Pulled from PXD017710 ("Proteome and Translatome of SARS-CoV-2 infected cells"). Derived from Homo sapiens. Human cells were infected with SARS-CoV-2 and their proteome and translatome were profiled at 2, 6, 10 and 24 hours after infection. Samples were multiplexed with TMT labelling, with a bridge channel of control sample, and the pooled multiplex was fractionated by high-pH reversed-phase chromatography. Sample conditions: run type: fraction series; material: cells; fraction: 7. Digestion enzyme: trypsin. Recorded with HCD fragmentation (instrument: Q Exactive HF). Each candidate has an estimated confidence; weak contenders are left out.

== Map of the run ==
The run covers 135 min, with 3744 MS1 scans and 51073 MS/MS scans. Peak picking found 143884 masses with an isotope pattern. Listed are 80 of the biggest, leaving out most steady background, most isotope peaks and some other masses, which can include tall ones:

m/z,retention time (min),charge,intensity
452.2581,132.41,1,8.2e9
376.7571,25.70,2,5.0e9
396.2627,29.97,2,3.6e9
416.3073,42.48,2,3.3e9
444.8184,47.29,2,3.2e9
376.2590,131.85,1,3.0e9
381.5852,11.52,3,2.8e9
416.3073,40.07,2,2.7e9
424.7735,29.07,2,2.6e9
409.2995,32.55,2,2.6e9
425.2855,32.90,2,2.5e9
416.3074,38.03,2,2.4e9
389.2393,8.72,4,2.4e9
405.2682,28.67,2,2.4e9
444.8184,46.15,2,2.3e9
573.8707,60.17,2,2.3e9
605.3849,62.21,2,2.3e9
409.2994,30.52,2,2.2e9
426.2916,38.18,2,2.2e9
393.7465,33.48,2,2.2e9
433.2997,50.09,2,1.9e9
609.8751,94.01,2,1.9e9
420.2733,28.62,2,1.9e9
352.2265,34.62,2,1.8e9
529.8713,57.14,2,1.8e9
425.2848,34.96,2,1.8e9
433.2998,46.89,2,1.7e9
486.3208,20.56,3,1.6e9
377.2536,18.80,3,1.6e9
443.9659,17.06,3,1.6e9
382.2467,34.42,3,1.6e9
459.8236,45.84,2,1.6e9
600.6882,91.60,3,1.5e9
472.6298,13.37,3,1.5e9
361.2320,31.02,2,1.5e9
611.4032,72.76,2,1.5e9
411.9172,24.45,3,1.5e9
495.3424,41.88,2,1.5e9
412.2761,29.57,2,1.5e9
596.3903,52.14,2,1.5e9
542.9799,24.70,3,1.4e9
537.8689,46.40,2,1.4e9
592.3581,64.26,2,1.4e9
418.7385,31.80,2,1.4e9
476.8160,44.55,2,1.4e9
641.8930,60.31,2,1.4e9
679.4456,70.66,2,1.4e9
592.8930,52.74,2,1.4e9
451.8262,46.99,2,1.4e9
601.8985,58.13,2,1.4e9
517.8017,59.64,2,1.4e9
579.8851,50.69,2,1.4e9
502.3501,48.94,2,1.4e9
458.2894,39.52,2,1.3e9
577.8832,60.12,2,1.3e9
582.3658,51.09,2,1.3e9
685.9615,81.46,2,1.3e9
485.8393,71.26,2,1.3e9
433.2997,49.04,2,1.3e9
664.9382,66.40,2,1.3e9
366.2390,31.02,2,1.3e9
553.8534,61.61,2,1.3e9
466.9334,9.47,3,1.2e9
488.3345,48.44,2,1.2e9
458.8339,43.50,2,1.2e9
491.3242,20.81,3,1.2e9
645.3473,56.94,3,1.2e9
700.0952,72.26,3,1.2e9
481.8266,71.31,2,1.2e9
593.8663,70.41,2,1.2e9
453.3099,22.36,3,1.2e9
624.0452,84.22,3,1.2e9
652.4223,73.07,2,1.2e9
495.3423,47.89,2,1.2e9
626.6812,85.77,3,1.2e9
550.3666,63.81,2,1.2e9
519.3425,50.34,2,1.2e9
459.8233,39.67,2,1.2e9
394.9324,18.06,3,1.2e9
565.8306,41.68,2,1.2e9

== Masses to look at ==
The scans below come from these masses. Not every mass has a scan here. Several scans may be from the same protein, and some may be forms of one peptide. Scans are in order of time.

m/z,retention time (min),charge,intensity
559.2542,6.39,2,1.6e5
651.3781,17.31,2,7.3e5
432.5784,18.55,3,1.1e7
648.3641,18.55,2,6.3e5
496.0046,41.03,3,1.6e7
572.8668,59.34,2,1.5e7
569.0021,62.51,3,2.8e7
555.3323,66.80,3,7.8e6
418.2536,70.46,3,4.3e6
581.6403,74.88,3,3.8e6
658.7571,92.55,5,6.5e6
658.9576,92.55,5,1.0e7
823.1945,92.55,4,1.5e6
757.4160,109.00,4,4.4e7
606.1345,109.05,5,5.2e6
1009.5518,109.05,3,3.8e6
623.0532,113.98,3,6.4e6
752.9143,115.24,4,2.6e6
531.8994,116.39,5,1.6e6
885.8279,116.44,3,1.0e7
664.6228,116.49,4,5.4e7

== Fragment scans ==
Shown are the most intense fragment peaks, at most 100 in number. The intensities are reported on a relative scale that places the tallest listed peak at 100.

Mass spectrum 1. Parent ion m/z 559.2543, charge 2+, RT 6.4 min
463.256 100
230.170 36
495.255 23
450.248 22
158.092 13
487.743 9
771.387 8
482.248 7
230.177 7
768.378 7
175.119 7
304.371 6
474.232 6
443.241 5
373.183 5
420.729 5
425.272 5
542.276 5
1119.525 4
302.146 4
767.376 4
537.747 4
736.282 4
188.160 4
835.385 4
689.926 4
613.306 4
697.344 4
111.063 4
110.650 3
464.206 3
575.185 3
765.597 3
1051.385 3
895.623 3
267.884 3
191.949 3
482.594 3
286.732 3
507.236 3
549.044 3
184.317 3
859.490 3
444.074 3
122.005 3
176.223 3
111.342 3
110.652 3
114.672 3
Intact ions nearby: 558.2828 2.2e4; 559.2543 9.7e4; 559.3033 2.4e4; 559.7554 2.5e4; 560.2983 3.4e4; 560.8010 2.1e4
Peak identities: nothing assigned
Best match: no peptide assigned

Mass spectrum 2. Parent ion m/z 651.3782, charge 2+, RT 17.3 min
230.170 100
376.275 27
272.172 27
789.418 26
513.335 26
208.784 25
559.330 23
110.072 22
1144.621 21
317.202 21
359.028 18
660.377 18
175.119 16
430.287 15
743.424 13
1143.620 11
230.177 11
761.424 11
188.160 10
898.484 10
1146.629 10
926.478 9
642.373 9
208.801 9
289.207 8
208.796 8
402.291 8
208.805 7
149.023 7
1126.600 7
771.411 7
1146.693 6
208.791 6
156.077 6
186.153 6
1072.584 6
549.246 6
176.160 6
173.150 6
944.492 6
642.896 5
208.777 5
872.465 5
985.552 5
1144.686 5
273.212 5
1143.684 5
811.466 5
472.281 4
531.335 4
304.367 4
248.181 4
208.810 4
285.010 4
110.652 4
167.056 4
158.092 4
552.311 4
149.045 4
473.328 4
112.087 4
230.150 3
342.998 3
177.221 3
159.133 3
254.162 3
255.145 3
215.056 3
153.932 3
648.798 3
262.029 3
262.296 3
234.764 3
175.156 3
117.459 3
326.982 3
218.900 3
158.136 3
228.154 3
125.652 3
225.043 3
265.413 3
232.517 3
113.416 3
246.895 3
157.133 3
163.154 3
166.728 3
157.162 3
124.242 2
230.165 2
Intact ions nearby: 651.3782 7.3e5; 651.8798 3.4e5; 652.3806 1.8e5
Peak identities: y1 +K[TMT6plex] = 376.275; y2 +H = 513.335; y3 +E = 642.373; y4 +T = 743.424; y5 +E = 872.465; y6 +L = 985.552; b1 +[TMT6plex]-S = 317.202; b2 +L = 430.287; b3 +E = 559.330; b4 +T = 660.377; b5 +E = 789.418; b6 +H = 926.478; b5-H2O = 771.411; a1 = 289.207; a2 = 402.291; a3 = 531.335; a5 = 761.424; a6 = 898.484; Imm-H = 110.072; cleaved tag = 230.170
Best match: [TMT6plex]-SLETEHK[TMT6plex]
Match confidence: secure
Runners-up: none

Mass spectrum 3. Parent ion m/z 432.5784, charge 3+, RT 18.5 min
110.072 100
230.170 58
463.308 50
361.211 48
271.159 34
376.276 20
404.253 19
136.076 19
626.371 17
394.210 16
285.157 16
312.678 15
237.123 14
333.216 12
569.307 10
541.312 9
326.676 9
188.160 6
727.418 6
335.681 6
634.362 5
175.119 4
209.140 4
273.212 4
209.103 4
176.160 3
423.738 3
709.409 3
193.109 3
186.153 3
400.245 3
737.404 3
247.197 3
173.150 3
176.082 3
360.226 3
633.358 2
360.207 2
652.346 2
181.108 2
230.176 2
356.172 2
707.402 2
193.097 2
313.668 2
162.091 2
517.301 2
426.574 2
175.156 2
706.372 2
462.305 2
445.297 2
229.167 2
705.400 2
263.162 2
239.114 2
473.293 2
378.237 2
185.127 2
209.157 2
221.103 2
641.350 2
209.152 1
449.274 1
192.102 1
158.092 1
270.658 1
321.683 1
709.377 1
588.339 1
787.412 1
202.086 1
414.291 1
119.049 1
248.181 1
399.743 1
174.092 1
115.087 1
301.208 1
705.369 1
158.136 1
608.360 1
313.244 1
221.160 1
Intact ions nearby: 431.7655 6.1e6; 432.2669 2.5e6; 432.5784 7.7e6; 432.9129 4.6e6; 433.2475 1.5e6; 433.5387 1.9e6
Peak identities: y1 +K[TMT6plex] = 376.276; y2 +S = 463.308; y3 +Y = 626.371; y4 +T = 727.418; b1 +[TMT6plex]-M = 361.211; b3 +AH = 569.307; b3^2 = 285.157; b4^2 +T = 335.681; y2-H2O = 445.297; y3-H2O = 608.360; y4-H2O = 709.409; y5-H2O^2 = 423.738; b4-H2O = 652.346; b4-H2O^2 = 326.676; a1 = 333.216; a2 = 404.253; a3 = 541.312; precursor-H2O^3 = 426.574; int(AH-CO) = 181.108; int(AH) = 209.103; int(HT-H2O) = 221.103; int(HT) = 239.114; Imm-H = 110.072; Imm-Y = 136.076; cleaved tag = 230.170
Best match: [TMT6plex]-MAHTYSK[TMT6plex]
Match confidence: probable
Runners-up: none

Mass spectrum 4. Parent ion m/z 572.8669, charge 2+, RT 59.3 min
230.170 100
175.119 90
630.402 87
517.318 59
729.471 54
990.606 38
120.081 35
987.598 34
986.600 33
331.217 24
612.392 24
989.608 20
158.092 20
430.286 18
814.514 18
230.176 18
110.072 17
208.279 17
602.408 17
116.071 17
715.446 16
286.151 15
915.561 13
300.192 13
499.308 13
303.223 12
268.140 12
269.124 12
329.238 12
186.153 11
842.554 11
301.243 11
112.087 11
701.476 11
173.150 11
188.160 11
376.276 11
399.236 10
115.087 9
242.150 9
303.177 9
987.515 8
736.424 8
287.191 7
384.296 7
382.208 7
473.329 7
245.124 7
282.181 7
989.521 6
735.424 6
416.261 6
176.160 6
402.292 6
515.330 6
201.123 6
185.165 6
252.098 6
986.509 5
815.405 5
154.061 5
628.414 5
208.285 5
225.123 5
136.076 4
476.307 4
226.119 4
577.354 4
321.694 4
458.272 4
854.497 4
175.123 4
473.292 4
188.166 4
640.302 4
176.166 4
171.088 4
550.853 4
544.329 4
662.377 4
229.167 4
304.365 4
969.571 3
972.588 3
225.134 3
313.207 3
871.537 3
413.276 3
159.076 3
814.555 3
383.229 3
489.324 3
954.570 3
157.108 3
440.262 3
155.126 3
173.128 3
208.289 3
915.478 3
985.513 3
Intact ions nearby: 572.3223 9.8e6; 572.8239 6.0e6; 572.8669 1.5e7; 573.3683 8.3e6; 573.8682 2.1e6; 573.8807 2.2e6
Peak identities: y1 +R = 175.119; y2 +Q = 303.177; y3 +L = 416.261; y4 +V = 515.330; y5 +L = 628.414; y6 +S = 715.446; y7 +V = 814.514; b1 +[TMT6plex]-T = 331.217; b2 +V = 430.286; b3 +S = 517.318; b4 +L = 630.402; b5 +V = 729.471; b6 +L = 842.554; y1-H2O = 157.108; y1-NH3 = 158.092; y2-NH3 = 286.151; y3-NH3 = 399.236; b3-H2O = 499.308; b4-H2O = 612.392; a1 = 303.223; a2 = 402.292; a3 = 489.324; a4 = 602.408; a5 = 701.476; a6 = 814.555; int(SL-CO) = 173.128; int(SL) = 201.123; int(LQ) = 242.150; int(VSL-H2O) = 282.181; int(VSL) = 300.192; int(SLVL) = 413.276; Imm-R-NH3 = 112.087; cleaved tag = 230.170
Best match: [TMT6plex]-TVSLVLQR
Match confidence: secure
Runners-up: none

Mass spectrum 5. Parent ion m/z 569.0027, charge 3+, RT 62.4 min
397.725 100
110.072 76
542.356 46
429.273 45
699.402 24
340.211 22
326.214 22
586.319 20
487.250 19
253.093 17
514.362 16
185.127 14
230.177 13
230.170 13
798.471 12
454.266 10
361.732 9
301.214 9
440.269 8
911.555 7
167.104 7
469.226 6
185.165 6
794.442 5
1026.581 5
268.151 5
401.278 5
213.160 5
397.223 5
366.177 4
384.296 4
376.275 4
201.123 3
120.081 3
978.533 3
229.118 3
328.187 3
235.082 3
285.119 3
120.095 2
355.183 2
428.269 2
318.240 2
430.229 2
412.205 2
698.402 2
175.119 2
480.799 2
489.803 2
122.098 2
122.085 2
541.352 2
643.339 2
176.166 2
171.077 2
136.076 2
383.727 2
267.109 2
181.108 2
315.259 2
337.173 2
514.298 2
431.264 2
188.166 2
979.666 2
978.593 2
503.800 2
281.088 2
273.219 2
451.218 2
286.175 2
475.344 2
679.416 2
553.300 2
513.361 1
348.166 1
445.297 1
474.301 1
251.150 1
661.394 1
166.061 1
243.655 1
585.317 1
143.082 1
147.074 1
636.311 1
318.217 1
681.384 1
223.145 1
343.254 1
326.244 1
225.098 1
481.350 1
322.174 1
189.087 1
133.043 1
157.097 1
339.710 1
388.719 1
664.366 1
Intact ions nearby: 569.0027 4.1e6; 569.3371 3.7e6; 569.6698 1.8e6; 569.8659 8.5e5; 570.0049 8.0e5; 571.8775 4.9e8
Peak identities: nothing assigned
Best match: not identified

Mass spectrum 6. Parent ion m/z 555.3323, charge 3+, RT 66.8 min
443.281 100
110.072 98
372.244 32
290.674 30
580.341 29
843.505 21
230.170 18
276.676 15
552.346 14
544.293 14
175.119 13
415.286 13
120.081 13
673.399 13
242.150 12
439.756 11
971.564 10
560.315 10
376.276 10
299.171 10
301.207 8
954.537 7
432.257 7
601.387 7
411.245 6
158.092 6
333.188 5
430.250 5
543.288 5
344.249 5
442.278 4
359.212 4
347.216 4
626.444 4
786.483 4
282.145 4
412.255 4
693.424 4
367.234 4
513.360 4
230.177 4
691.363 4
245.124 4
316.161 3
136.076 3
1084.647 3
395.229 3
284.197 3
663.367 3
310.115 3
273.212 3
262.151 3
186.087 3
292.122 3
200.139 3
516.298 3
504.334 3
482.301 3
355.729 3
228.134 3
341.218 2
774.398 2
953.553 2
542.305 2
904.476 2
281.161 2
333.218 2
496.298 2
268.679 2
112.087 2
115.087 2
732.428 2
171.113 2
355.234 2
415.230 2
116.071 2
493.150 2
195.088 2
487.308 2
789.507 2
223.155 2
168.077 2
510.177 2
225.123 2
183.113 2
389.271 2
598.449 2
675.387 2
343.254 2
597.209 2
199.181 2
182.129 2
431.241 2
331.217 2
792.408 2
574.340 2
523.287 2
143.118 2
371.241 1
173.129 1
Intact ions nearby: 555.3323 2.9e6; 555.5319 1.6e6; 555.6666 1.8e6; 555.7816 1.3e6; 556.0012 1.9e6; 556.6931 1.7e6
Peak identities: y1 +R = 175.119; y2 +S = 262.151; y3 +A = 333.188; y4 +V = 432.257; y5 +Q = 560.315; y6 +I = 673.399; y7 +L = 786.483; y8 +G = 843.505; y9 +Q = 971.564; y10 +L = 1084.647; b1 +[TMT6plex]-A = 301.207; b2 +A = 372.244; b3 +A = 443.281; b4 +H = 580.341; b4^2 = 290.674; b5 +L = 693.424; b5^2 = 347.216; b6^2 +Q = 411.245; b7^2 +G = 439.756; b8^2 +L = 496.298; y1-NH3 = 158.092; y2-NH3 = 245.124; y3-NH3 = 316.161; y4-NH3 = 415.230; y5-H2O = 542.305; y5-NH3 = 543.288; y9-H2O = 953.553; y9-NH3 = 954.537; b7-NH3^2 = 431.241; a1 = 273.212; a2 = 344.249; a3 = 415.286; a4 = 552.346; int(GL-CO) = 143.118; int(GL) = 171.113; int(QG) = 186.087; int(QV-CO) = 200.139; int(QV) = 228.134; int(LQ) = 242.150; int(GLI) = 284.197; int(LQG) = 299.171; int(IQV) = 341.218; int(LIQ) = 355.234; int(LQGL) = 412.255; Imm-H = 110.072; Imm-R-NH3 = 112.087; cleaved tag = 230.170
Best match: [TMT6plex]-AAAHLQGLIQVASR
Match confidence: secure
Runners-up: none

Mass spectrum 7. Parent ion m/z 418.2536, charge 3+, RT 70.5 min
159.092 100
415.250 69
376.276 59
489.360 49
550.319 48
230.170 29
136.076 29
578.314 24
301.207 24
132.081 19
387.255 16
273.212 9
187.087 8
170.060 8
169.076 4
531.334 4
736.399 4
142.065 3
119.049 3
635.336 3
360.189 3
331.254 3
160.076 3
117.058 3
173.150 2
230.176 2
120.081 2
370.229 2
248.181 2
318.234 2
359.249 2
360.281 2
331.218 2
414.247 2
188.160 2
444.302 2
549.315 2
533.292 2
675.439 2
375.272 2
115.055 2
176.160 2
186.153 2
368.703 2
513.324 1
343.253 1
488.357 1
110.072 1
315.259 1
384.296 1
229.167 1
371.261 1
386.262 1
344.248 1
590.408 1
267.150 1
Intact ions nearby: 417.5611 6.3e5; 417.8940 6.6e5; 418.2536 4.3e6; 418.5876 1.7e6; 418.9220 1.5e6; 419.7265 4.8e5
Peak identities: nothing assigned
Best match: none found

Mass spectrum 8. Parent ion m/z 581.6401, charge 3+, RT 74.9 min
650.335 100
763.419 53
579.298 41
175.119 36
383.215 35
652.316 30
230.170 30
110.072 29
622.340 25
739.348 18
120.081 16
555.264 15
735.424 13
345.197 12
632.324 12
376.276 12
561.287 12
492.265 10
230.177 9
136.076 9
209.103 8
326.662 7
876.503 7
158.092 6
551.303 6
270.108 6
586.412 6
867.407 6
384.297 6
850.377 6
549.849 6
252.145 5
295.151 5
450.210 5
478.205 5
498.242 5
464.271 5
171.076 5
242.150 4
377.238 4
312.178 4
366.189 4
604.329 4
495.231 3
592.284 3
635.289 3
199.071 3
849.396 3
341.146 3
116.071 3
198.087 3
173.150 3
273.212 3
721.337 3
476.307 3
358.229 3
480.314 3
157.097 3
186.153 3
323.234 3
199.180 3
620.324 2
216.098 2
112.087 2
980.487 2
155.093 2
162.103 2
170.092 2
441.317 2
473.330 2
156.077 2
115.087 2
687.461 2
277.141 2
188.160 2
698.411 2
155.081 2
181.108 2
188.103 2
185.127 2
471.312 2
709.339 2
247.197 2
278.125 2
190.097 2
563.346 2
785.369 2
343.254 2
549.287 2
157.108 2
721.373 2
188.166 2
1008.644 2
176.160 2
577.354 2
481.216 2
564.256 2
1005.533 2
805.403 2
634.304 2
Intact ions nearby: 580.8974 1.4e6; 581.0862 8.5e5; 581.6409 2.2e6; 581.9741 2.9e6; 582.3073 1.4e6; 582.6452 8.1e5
Peak identities: y1 +R = 175.119; y2 +H = 312.178; y3 +A = 383.215; y4 +D = 498.242; y5 +G = 555.264; y6 +P = 652.316; y6^2 = 326.662; y7 +S = 739.348; y8 +Q = 867.407; y9 +L = 980.487; b1 +[TMT6plex]-D = 345.197; b2 +F = 492.265; b3 +S = 579.298; b4 +A = 650.335; b5 +L = 763.419; b6 +L = 876.503; y1-H2O = 157.108; y1-NH3 = 158.092; y2-NH3 = 295.151; y3-NH3 = 366.189; y4-NH3 = 481.216; y6-H2O = 634.304; y6-NH3 = 635.289; y7-H2O = 721.337; y8-H2O = 849.396; y8-NH3 = 850.377; b3-H2O = 561.287; b4-H2O = 632.324; a2 = 464.271; a3 = 551.303; a4 = 622.340; a5 = 735.424; int(PG) = 155.081; int(AH-CO) = 181.108; int(AL) = 185.127; int(QS-CO) = 188.103; int(QS-H2O) = 198.087; int(AH) = 209.103; int(QS) = 216.098; int(LQ) = 242.150; int(PGD) = 270.108; int(PGDA) = 341.146; int(PGDAH) = 478.205; Imm-H = 110.072; Imm-R-NH3 = 112.087; Imm-F = 120.081; cleaved tag = 230.170
Best match: [TMT6plex]-DFSALLQSPGDAHR
Match confidence: secure
Runners-up: none

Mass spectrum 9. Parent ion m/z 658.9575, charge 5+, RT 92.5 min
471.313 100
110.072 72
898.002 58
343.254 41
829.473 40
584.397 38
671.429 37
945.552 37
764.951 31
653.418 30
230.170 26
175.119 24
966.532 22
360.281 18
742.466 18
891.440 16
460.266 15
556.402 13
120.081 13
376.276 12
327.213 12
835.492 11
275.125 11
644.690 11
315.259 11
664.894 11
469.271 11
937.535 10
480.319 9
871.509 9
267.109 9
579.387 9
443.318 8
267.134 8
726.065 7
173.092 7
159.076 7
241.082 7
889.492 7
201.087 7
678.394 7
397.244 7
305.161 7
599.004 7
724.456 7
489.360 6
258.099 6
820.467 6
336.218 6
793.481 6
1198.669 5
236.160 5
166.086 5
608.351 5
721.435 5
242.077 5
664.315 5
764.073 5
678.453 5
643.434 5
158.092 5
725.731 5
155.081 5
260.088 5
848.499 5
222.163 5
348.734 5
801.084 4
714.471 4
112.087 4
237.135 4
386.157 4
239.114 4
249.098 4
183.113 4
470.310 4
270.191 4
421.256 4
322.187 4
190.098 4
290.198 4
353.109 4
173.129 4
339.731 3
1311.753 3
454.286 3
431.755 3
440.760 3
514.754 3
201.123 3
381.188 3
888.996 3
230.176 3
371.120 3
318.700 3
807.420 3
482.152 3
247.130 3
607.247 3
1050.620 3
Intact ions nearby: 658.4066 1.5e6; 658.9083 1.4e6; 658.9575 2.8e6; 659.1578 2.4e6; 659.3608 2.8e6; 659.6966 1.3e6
Peak identities: y1 +R = 175.119; y2 +F = 322.187; y3 +V = 421.256; y6 +GSI = 678.394; y8 +GL = 848.499; y9 +P = 945.552; y11^2 +NR = 608.351; y12^2 +L = 664.894; y13^2 +I = 721.435; y14^2 +S = 764.951; y15^2 +E = 829.473; y16^2 +H = 898.002; y16^3 = 599.004; y17^2 +H = 966.532; y17^3 = 644.690; y20^3 +GSV = 725.731; y21^3 +D = 764.073; b1 +[TMT6plex]-L = 343.254; b2 +Q = 471.313; b3 +L = 584.397; b4 +S = 671.429; b5 +A = 742.466; b6 +E = 871.509; y1-NH3 = 158.092; y2-NH3 = 305.161; y11-NH3 = 1198.669; y12-NH3 = 1311.753; y15-H2O^2 = 820.467; y16-H2O^2 = 888.996; y16-NH3^2 = 889.492; b2-NH3 = 454.286; b4-H2O = 653.418; b5-H2O = 724.456; a1 = 315.259; a2 = 443.318; a3 = 556.402; a4 = 643.434; a5 = 714.471; int(PG) = 155.081; int(SA) = 159.076; int(AE-CO) = 173.092; int(LS-CO) = 173.129; int(LS-H2O) = 183.113; int(AE) = 201.087; int(LS) = 201.123; int(VH) = 237.135; int(HE-CO) = 239.114; int(DGS-H2O) = 242.077; int(HH-CO) = 247.130; int(HE-H2O) = 249.098; int(DGS) = 260.088; int(HE) = 267.109; int(HH) = 275.125; int(GSVH) = 381.188; Imm-H = 110.072; Imm-R-NH3 = 112.087; Imm-F = 120.081; cleaved tag = 230.170; y20^3 isotope = 726.065
Best match: [TMT6plex]-LQLSAEEDGSVHHESILNRPGLGSIVFR at M+1
Match confidence: secure
Runners-up: none

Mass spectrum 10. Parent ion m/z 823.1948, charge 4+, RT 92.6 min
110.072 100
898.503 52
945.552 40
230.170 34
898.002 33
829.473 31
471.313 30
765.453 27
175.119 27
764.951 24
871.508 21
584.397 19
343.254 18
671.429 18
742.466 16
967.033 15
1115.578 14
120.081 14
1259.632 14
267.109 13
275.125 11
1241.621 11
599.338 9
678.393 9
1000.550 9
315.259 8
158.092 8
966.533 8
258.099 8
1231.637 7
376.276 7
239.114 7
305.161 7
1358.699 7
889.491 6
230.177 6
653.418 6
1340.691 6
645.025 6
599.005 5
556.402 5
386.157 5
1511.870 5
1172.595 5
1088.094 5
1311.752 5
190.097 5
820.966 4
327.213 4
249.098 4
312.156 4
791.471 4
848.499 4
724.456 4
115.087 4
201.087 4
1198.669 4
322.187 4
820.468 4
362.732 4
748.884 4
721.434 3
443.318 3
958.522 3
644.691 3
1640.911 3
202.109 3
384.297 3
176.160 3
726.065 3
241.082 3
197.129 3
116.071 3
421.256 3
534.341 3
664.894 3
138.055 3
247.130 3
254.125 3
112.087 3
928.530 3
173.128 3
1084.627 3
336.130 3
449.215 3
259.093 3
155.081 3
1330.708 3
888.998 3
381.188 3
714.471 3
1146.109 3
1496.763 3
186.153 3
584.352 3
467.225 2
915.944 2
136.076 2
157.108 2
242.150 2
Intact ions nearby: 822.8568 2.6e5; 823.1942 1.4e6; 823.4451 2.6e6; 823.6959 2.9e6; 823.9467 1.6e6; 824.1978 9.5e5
Peak identities: y1 +R = 175.119; y2 +F = 322.187; y3 +V = 421.256; y4 +I = 534.341; y6 +GS = 678.393; y7 +L = 791.471; y8 +G = 848.499; y9 +P = 945.552; y12^2 +LNR = 664.894; y13^2 +I = 721.434; y14^2 +S = 764.951; y15^2 +E = 829.473; y16^2 +H = 898.002; y16^3 = 599.005; y17^2 +H = 966.533; y17^3 = 644.691; y20^2 +GSV = 1088.094; b1 +[TMT6plex]-L = 343.254; b2 +Q = 471.313; b3 +L = 584.397; b4 +S = 671.429; b5 +A = 742.466; b6 +E = 871.508; b7 +E = 1000.550; b8 +D = 1115.578; b9 +G = 1172.595; b10 +S = 1259.632; b11 +V = 1358.699; y1-H2O = 157.108; y1-NH3 = 158.092; y2-NH3 = 305.161; y9-NH3 = 928.530; y10-NH3 = 1084.627; y11-NH3 = 1198.669; y12-NH3 = 1311.752; y14-NH3 = 1511.870; y15-NH3 = 1640.911; y15-H2O^2 = 820.468; y15-NH3^2 = 820.966; y16-H2O^2 = 888.998; y16-NH3^2 = 889.491; b4-H2O = 653.418; b5-H2O = 724.456; b10-H2O = 1241.621; b11-H2O = 1340.691; b15-H2O^2 = 915.944; a1 = 315.259; a2 = 443.318; a3 = 556.402; a5 = 714.471; a10 = 1231.637; a11 = 1330.708; int(PG) = 155.081; int(AE) = 201.087; int(HE-CO) = 239.114; int(EE-H2O) = 241.082; int(QL) = 242.150; int(HH-CO) = 247.130; int(HE-H2O) = 249.098; int(EE) = 259.093; int(HE) = 267.109; int(HH) = 275.125; int(GSVH) = 381.188; int(HESI) = 467.225; Imm-H = 110.072; Imm-R-NH3 = 112.087; Imm-F = 120.081; cleaved tag = 230.170; y16^3 isotope = 599.338; y17^3 isotope = 645.025; y14^2 isotope = 765.453; y16^2 isotope = 898.503; y17^2 isotope = 967.033
Best match: [TMT6plex]-LQLSAEEDGSVHHESILNRPGLGSIVFR
Match confidence: secure
Runners-up: none

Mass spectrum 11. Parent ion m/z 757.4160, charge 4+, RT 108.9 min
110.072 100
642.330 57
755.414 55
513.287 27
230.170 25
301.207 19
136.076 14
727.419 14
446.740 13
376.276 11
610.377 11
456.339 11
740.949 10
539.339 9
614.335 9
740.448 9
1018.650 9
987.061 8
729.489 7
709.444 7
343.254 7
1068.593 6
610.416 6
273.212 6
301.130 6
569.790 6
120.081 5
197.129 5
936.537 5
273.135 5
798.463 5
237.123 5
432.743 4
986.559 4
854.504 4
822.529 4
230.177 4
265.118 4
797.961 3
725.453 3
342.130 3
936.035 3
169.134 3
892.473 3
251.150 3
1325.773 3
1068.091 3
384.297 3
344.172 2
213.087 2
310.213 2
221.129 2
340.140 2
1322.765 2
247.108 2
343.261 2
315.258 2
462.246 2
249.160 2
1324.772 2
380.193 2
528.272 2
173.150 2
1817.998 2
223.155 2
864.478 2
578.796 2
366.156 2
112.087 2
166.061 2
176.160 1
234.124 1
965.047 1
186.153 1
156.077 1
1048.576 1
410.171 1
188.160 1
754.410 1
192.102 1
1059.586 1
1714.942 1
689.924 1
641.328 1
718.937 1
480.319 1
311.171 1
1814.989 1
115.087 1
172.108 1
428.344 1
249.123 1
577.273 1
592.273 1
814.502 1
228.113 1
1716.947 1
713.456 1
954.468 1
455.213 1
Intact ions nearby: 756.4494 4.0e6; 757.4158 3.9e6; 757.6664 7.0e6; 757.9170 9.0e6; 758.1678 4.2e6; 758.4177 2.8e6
Peak identities: y1 +K[TMT6plex] = 376.276; y2 +Y = 539.339; y3 +A = 610.377; y4 +V = 709.444; y5 +I = 822.529; y7 +PV = 1018.650; y10^2 +FGR = 689.924; y11^2 +T = 740.448; y12^2 +D = 797.961; y13^2 +L = 854.504; y14^2 +Y = 936.035; y15^2 +T = 986.559; y16^2 +Y = 1068.091; b1 +[TMT6plex]-A = 301.207; b3 +PD = 513.287; b4 +E = 642.330; b5 +L = 755.414; b6 +H = 892.473; b6^2 = 446.740; b7^2 +Y = 528.272; b8^2 +T = 578.796; y16-NH3^2 = 1059.586; b8-H2O^2 = 569.790; a1 = 273.212; a4 = 614.335; a5 = 727.419; a6 = 864.478; int(PV-CO) = 169.134; int(PV) = 197.129; int(PD) = 213.087; int(TF-CO) = 221.129; int(LH-CO) = 223.155; int(YT-CO) = 237.123; int(YT-H2O) = 247.108; int(TF) = 249.123; int(LH) = 251.150; int(YT) = 265.118; int(HY-CO) = 273.135; int(HY) = 301.130; int(PVI) = 310.213; int(PDE) = 342.130; int(ELH) = 380.193; int(PDEL) = 455.213; int(TFGR) = 462.246; int(PVIVA) = 480.319; int(PDELH) = 592.273; Imm-H = 110.072; Imm-R-NH3 = 112.087; Imm-F = 120.081; Imm-Y = 136.076; cleaved tag = 230.170; y11^2 isotope = 740.949; y12^2 isotope = 798.463; y14^2 isotope = 936.537; y15^2 isotope = 987.061; y16^2 isotope = 1068.593
Best match: [TMT6plex]-APDELHYTYLDTFGRPVIVAYK[TMT6plex]
Match confidence: secure
Runners-up: none

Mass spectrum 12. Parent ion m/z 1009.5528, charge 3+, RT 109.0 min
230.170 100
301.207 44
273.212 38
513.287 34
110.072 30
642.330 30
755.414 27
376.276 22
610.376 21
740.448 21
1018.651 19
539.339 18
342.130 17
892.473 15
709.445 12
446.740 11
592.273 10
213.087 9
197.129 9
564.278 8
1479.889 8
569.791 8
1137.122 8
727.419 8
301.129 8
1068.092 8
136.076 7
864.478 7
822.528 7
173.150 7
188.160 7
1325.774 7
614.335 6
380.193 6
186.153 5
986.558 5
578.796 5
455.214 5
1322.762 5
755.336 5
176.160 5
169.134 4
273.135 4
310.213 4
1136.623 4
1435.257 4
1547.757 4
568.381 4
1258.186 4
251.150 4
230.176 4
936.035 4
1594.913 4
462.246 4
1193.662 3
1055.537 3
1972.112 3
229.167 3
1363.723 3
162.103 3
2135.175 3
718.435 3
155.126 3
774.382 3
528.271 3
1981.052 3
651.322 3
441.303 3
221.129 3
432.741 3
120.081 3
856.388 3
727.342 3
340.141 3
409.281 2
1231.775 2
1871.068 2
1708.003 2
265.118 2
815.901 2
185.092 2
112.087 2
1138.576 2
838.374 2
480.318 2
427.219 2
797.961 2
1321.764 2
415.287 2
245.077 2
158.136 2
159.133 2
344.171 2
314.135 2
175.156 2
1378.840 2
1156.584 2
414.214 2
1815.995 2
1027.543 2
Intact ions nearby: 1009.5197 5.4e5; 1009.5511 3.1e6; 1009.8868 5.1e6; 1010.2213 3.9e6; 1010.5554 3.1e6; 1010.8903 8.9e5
Same neutral mass as scan 11, in a different charge state and at about the same time. Shared peaks include scan 11's y4, y5, y7, y11^2, y12^2, y14^2, y15^2 and y16^2.
Peak identities: y1 +K[TMT6plex] = 376.276; y2 +Y = 539.339; y3 +A = 610.376; y4 +V = 709.445; y5 +I = 822.528; y7 +PV = 1018.651; y9 +GR = 1231.775; y10 +F = 1378.840; y11 +T = 1479.889; y11^2 = 740.448; y12 +D = 1594.913; y12^2 = 797.961; y13 +L = 1708.003; y14 +Y = 1871.068; y14^2 = 936.035; y15 +T = 1972.112; y15^2 = 986.558; y16 +Y = 2135.175; y16^2 = 1068.092; y17^2 +H = 1136.623; y21^2 = 1363.723; b1 +[TMT6plex]-A = 301.207; b3 +PD = 513.287; b4 +E = 642.330; b5 +L = 755.414; b6 +H = 892.473; b6^2 = 446.740; b7 +Y = 1055.537; b7^2 = 528.271; b8 +T = 1156.584; b8^2 = 578.796; b11 +YLD = 1547.757; b11^2 = 774.382; b8-H2O = 1138.576; b8-H2O^2 = 569.791; b9-H2O^2 = 651.322; b12-H2O^2 = 815.901; a1 = 273.212; a4 = 614.335; a5 = 727.419; a6 = 864.478; a7 = 1027.543; int(PV-CO) = 169.134; int(PD-CO) = 185.092; int(PV) = 197.129; int(PD) = 213.087; int(DE) = 245.077; int(LH) = 251.150; int(YT) = 265.118; int(HY-CO) = 273.135; int(HY) = 301.129; int(PVI) = 310.213; int(PDE) = 342.130; int(ELH) = 380.193; int(PVIV) = 409.281; int(LHY) = 414.214; int(PDEL) = 455.214; int(TFGR) = 462.246; int(PVIVA) = 480.318; int(PDELH) = 592.273; int(PDELHY) = 755.336; Imm-H = 110.072; Imm-R-NH3 = 112.087; Imm-F = 120.081; Imm-Y = 136.076; cleaved tag = 230.170; y17^2 isotope = 1137.122
Best match: [TMT6plex]-APDELHYTYLDTFGRPVIVAYK[TMT6plex]
Match confidence: secure
Runners-up: none

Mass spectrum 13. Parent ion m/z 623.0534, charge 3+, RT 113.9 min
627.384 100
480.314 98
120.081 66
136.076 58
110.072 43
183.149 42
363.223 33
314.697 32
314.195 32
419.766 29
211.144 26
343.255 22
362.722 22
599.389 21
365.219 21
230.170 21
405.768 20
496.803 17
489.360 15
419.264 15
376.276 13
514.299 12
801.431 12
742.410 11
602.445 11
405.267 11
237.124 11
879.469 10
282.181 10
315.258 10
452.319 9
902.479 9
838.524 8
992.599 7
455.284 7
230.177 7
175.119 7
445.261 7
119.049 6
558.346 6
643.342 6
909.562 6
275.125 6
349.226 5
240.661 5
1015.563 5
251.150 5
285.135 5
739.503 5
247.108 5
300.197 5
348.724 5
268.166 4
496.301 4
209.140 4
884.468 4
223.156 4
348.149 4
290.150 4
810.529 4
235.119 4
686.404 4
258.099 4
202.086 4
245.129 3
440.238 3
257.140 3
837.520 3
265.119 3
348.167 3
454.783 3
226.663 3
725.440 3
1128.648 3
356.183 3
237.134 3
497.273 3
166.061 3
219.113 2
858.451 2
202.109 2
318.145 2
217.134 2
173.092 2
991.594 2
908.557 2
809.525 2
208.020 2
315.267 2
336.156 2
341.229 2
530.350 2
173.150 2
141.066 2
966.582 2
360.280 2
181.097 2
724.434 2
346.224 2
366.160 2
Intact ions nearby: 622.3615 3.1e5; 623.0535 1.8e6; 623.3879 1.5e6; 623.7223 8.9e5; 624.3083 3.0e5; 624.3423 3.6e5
Peak identities: y1 +K[TMT6plex] = 376.276; y2 +I = 489.360; y3 +L = 602.445; y4 +H = 739.503; b2 +[TMT6plex]-SQ = 445.261; b3 +L = 558.346; b4 +Q = 686.404; b5 +D = 801.431; b6 +T = 902.479; b7 +L = 1015.563; b8 +I = 1128.648; b6-H2O = 884.468; a3 = 530.350; Imm-H = 110.072; cleaved tag = 230.170
Best match: [TMT6plex]-SQLQDTLIHLIK[TMT6plex]
Match confidence: probable
Runners-up: none

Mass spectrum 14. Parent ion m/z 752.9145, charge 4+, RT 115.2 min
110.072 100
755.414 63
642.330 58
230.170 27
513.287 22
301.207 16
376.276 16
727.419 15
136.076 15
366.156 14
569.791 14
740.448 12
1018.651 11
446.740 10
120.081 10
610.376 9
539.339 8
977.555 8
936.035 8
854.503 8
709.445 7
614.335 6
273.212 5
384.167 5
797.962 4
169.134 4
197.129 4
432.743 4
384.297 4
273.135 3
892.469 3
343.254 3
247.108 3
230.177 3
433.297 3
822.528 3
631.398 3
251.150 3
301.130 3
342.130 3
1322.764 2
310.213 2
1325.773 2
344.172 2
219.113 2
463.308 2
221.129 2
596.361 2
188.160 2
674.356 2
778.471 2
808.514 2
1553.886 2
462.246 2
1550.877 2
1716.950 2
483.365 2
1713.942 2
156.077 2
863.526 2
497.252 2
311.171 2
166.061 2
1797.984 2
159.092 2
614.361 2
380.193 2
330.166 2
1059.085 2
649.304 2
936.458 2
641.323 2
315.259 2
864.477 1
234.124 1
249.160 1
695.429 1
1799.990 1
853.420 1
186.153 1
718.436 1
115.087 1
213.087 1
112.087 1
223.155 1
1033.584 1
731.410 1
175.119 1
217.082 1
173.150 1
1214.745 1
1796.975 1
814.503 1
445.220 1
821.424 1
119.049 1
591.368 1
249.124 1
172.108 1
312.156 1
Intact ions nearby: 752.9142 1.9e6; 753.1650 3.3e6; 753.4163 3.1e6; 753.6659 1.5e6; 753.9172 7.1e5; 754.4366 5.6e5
Against scan 11, this peptide measures about 18.01 Da lighter. The peaks in common include that scan's y3, y4, y5, y7, y11^2, y12^2, y13^2 and y14^2. Shifted by that mass, divided by the ion's charge: that scan's b8^2 to 569.791, y15^2 to 977.555, y16^2 to 1059.085.
Peak identities: y1 +K[TMT6plex] = 376.276; y2 +Y = 539.339; y3 +A = 610.376; y4 +V = 709.445; y5 +I = 822.528; y7 +PV = 1018.651; y11^2 = 740.448; y12^2 +D = 797.962; y13^2 +L = 854.503; y14^2 +Y = 936.035; y15^2 +T[Dehydrated] = 977.555; y16^2 +Y = 1059.085; b1 +[TMT6plex]-A = 301.207; b3 +PD = 513.287; b4 +E = 642.330; b5 +L = 755.414; b6 +H = 892.469; b6^2 = 446.740; b8^2 +YT[Dehydrated] = 569.791; y9-NH3 = 1214.745; a1 = 273.212; a4 = 614.335; a5 = 727.419; a6 = 864.477; int(PV-CO) = 169.134; int(PV) = 197.129; int(PD) = 213.087; int(DT) = 217.082; int(YT[Dehydrated]-CO) = 219.113; int(TF-CO) = 221.129; int(LH-CO) = 223.155; int(YT[Dehydrated]) = 247.108; int(TF) = 249.124; int(LH) = 251.150; int(HY-CO) = 273.135; int(HY) = 301.130; int(PVI) = 310.213; int(LDT-H2O) = 312.156; int(LDT) = 330.166; int(PDE) = 342.130; int(HYT[Dehydrated]-H2O) = 366.156; int(ELH) = 380.193; int(HYT[Dehydrated]) = 384.167; int(TFGR) = 462.246; int(LHYT[Dehydrated]) = 497.252; Imm-H = 110.072; Imm-R-NH3 = 112.087; Imm-F = 120.081; Imm-Y = 136.076; cleaved tag = 230.170
Best match: [TMT6plex]-APDELHYT[Dehydrated]YLDTFGRPVIVAYK[TMT6plex]
Match confidence: probable
Runners-up: none

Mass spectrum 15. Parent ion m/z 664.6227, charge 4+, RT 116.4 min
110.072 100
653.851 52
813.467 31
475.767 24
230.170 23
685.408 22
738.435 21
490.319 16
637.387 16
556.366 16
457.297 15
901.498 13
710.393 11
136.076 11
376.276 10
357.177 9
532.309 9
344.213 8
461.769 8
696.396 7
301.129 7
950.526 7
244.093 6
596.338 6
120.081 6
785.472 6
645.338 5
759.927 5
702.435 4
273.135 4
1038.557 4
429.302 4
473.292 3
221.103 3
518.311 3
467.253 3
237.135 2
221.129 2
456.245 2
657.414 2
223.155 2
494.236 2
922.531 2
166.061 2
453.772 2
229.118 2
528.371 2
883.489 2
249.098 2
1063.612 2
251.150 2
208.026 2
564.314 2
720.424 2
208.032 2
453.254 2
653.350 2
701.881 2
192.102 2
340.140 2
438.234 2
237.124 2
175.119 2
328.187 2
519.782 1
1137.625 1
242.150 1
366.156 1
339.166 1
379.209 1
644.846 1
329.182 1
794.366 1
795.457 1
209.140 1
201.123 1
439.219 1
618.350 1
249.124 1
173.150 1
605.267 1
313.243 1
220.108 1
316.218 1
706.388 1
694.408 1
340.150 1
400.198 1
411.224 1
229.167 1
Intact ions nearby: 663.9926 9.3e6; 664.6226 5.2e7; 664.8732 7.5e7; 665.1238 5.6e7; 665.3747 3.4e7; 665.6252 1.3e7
Peak identities: y1 +K[TMT6plex] = 376.276; y2 +N = 490.319; y3 +F = 637.387; y4 +T = 738.435; y5 +Y = 901.498; y6 +H = 1038.557; y6^2 = 519.782; y7 +V = 1137.625; b1 +[TMT6plex]-N = 344.213; b2 +L = 457.297; b3 +V = 556.366; b4 +E = 685.408; b5 +Q = 813.467; b6 +H = 950.526; b6^2 = 475.767; b7 +I = 1063.612; b7^2 = 532.309; b8^2 +Q = 596.338; b9^2 +D = 653.851; b10^2 +I = 710.393; b11^2 +V = 759.927; y2-NH3 = 473.292; y4-H2O = 720.424; y5-H2O = 883.489; b5-H2O = 795.457; b6-NH3^2 = 467.253; b9-H2O^2 = 644.846; b9-NH3^2 = 645.338; b10-NH3^2 = 701.881; a1 = 316.218; a2 = 429.302; a3 = 528.371; a4 = 657.414; a5 = 785.472; a6 = 922.531; int(VE-CO) = 201.123; int(VH-CO) = 209.140; int(TF-CO) = 221.129; int(HI-CO) = 223.155; int(VE) = 229.118; int(VH) = 237.135; int(IQ) = 242.150; int(QD) = 244.093; int(TF) = 249.124; int(HI) = 251.150; int(HY-CO) = 273.135; int(HY) = 301.129; int(DIV) = 328.187; int(VEQ-H2O) = 339.166; int(VEQ) = 357.177; int(QHI) = 379.209; int(VHY) = 400.198; int(QDIV) = 456.245; int(VEQH) = 494.236; Imm-H = 110.072; Imm-F = 120.081; Imm-Y = 136.076; cleaved tag = 230.170
Best match: [TMT6plex]-NLVEQHIQDIVVHYTFNK[TMT6plex]
Match confidence: secure
Runners-up: none

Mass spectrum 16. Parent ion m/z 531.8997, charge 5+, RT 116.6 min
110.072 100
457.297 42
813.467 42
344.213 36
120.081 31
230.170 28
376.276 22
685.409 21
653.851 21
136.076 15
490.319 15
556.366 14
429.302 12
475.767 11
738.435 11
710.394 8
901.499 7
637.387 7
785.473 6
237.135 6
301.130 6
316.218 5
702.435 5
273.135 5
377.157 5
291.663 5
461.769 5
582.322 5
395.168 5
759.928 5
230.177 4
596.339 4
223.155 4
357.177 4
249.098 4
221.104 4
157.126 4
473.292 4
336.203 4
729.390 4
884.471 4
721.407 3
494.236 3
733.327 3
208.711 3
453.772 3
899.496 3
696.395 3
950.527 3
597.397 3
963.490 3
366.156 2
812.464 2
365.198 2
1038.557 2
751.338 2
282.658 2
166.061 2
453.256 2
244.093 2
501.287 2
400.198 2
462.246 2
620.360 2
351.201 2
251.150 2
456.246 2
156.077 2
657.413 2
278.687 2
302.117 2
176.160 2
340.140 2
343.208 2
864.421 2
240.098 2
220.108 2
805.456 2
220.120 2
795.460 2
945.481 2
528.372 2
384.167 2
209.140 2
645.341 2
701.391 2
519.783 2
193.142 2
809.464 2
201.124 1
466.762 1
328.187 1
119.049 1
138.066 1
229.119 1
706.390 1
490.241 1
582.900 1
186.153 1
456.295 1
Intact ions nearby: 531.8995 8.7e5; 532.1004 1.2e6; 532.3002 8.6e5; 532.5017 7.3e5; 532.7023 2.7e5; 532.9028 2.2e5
Same neutral mass as scan 15, at another charge and at about the same time. The peaks in common include scan 15's b11^2, y1, y2, y3, y4, y5, y6 and y6^2.
Peak identities: y1 +K[TMT6plex] = 376.276; y2 +N = 490.319; y3 +F = 637.387; y4 +T = 738.435; y5 +Y = 901.499; y6 +H = 1038.557; y6^2 = 519.783; b1 +[TMT6plex]-N = 344.213; b2 +L = 457.297; b3 +V = 556.366; b4 +E = 685.409; b5 +Q = 813.467; b6 +H = 950.527; b6^2 = 475.767; b8^2 +IQ = 596.339; b9^2 +D = 653.851; b10^2 +I = 710.394; b11^2 +V = 759.928; b12^2 +V = 809.464; y2-NH3 = 473.292; y3-NH3 = 620.360; y4-NH3 = 721.407; y5-NH3 = 884.471; b5-H2O = 795.460; b6-H2O^2 = 466.762; b9-NH3^2 = 645.341; b10-H2O^2 = 701.391; a1 = 316.218; a2 = 429.302; a3 = 528.372; a4 = 657.413; a5 = 785.473; int(VE-CO) = 201.124; int(VH-CO) = 209.140; int(HI-CO) = 223.155; int(VE) = 229.119; int(VH) = 237.135; int(QD) = 244.093; int(HI) = 251.150; int(HY-CO) = 273.135; int(HY) = 301.130; int(DIV) = 328.187; int(VVH) = 336.203; int(VEQ) = 357.177; int(EQH-H2O) = 377.157; int(EQH) = 395.168; int(VHY) = 400.198; int(QDIV) = 456.246; int(VEQH) = 494.236; Imm-H = 110.072; Imm-F = 120.081; Imm-Y = 136.076; cleaved tag = 230.170
Best match: [TMT6plex]-NLVEQHIQDIVVHYTFNK[TMT6plex]
Match confidence: secure
Runners-up: none

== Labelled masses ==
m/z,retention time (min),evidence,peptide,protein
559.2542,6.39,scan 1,unknown,-
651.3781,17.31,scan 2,[TMT6plex]-SLETEHK[TMT6plex],RPN1
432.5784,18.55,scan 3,[TMT6plex]-MAHTYSK[TMT6plex],ANKS4B
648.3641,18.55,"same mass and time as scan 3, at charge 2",[TMT6plex]-MAHTYSK[TMT6plex],ANKS4B
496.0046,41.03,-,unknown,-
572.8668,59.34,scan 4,[TMT6plex]-TVSLVLQR,ACBD6
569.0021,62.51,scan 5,unknown,-
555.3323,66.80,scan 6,[TMT6plex]-AAAHLQGLIQVASR,ACBD6
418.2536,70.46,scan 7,unknown,-
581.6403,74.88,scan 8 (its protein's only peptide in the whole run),[TMT6plex]-DFSALLQSPGDAHR,KHNYN (rests on one peptide)
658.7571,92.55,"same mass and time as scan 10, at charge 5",[TMT6plex]-LQLSAEEDGSVHHESILNRPGLGSIVFR,ANKS4B
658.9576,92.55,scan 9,[TMT6plex]-LQLSAEEDGSVHHESILNRPGLGSIVFR at M+1,ANKS4B
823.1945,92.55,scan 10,[TMT6plex]-LQLSAEEDGSVHHESILNRPGLGSIVFR,ANKS4B
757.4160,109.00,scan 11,[TMT6plex]-APDELHYTYLDTFGRPVIVAYK[TMT6plex],RPN1
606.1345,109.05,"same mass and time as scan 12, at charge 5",[TMT6plex]-APDELHYTYLDTFGRPVIVAYK[TMT6plex],RPN1
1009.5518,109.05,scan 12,[TMT6plex]-APDELHYTYLDTFGRPVIVAYK[TMT6plex],RPN1
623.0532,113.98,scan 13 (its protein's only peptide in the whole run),[TMT6plex]-SQLQDTLIHLIK[TMT6plex],DCP1A (rests on one peptide)
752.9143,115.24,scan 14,[TMT6plex]-APDELHYT[Dehydrated]YLDTFGRPVIVAYK[TMT6plex],RPN1
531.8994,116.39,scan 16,[TMT6plex]-NLVEQHIQDIVVHYTFNK[TMT6plex],RPN1
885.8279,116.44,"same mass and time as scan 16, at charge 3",[TMT6plex]-NLVEQHIQDIVVHYTFNK[TMT6plex],RPN1
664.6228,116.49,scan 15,[TMT6plex]-NLVEQHIQDIVVHYTFNK[TMT6plex],RPN1

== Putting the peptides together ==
- Scans 2, 11, 12, 14, 15 and 16: 3 peptides of Dolichyl-diphosphooligosaccharide--protein glycosyltransferase subunit 1 (RPN1, P04843). These scans cover residues 392-413, 415-432 and 518-524 of its 607 residues.
- Scans 3, 9 and 10: 2 peptides of Ankyrin repeat and SAM domain-containing protein 4B (ANKS4B, Q8N8V4). These scans cover residues 161-167 and 250-277 of its 417 residues.
- Scans 4 and 6: 2 peptides of Acyl-CoA-binding domain-containing protein 6 (ACBD6, Q9BR61). These scans cover residues 49-62 and 269-276 of its 282 residues.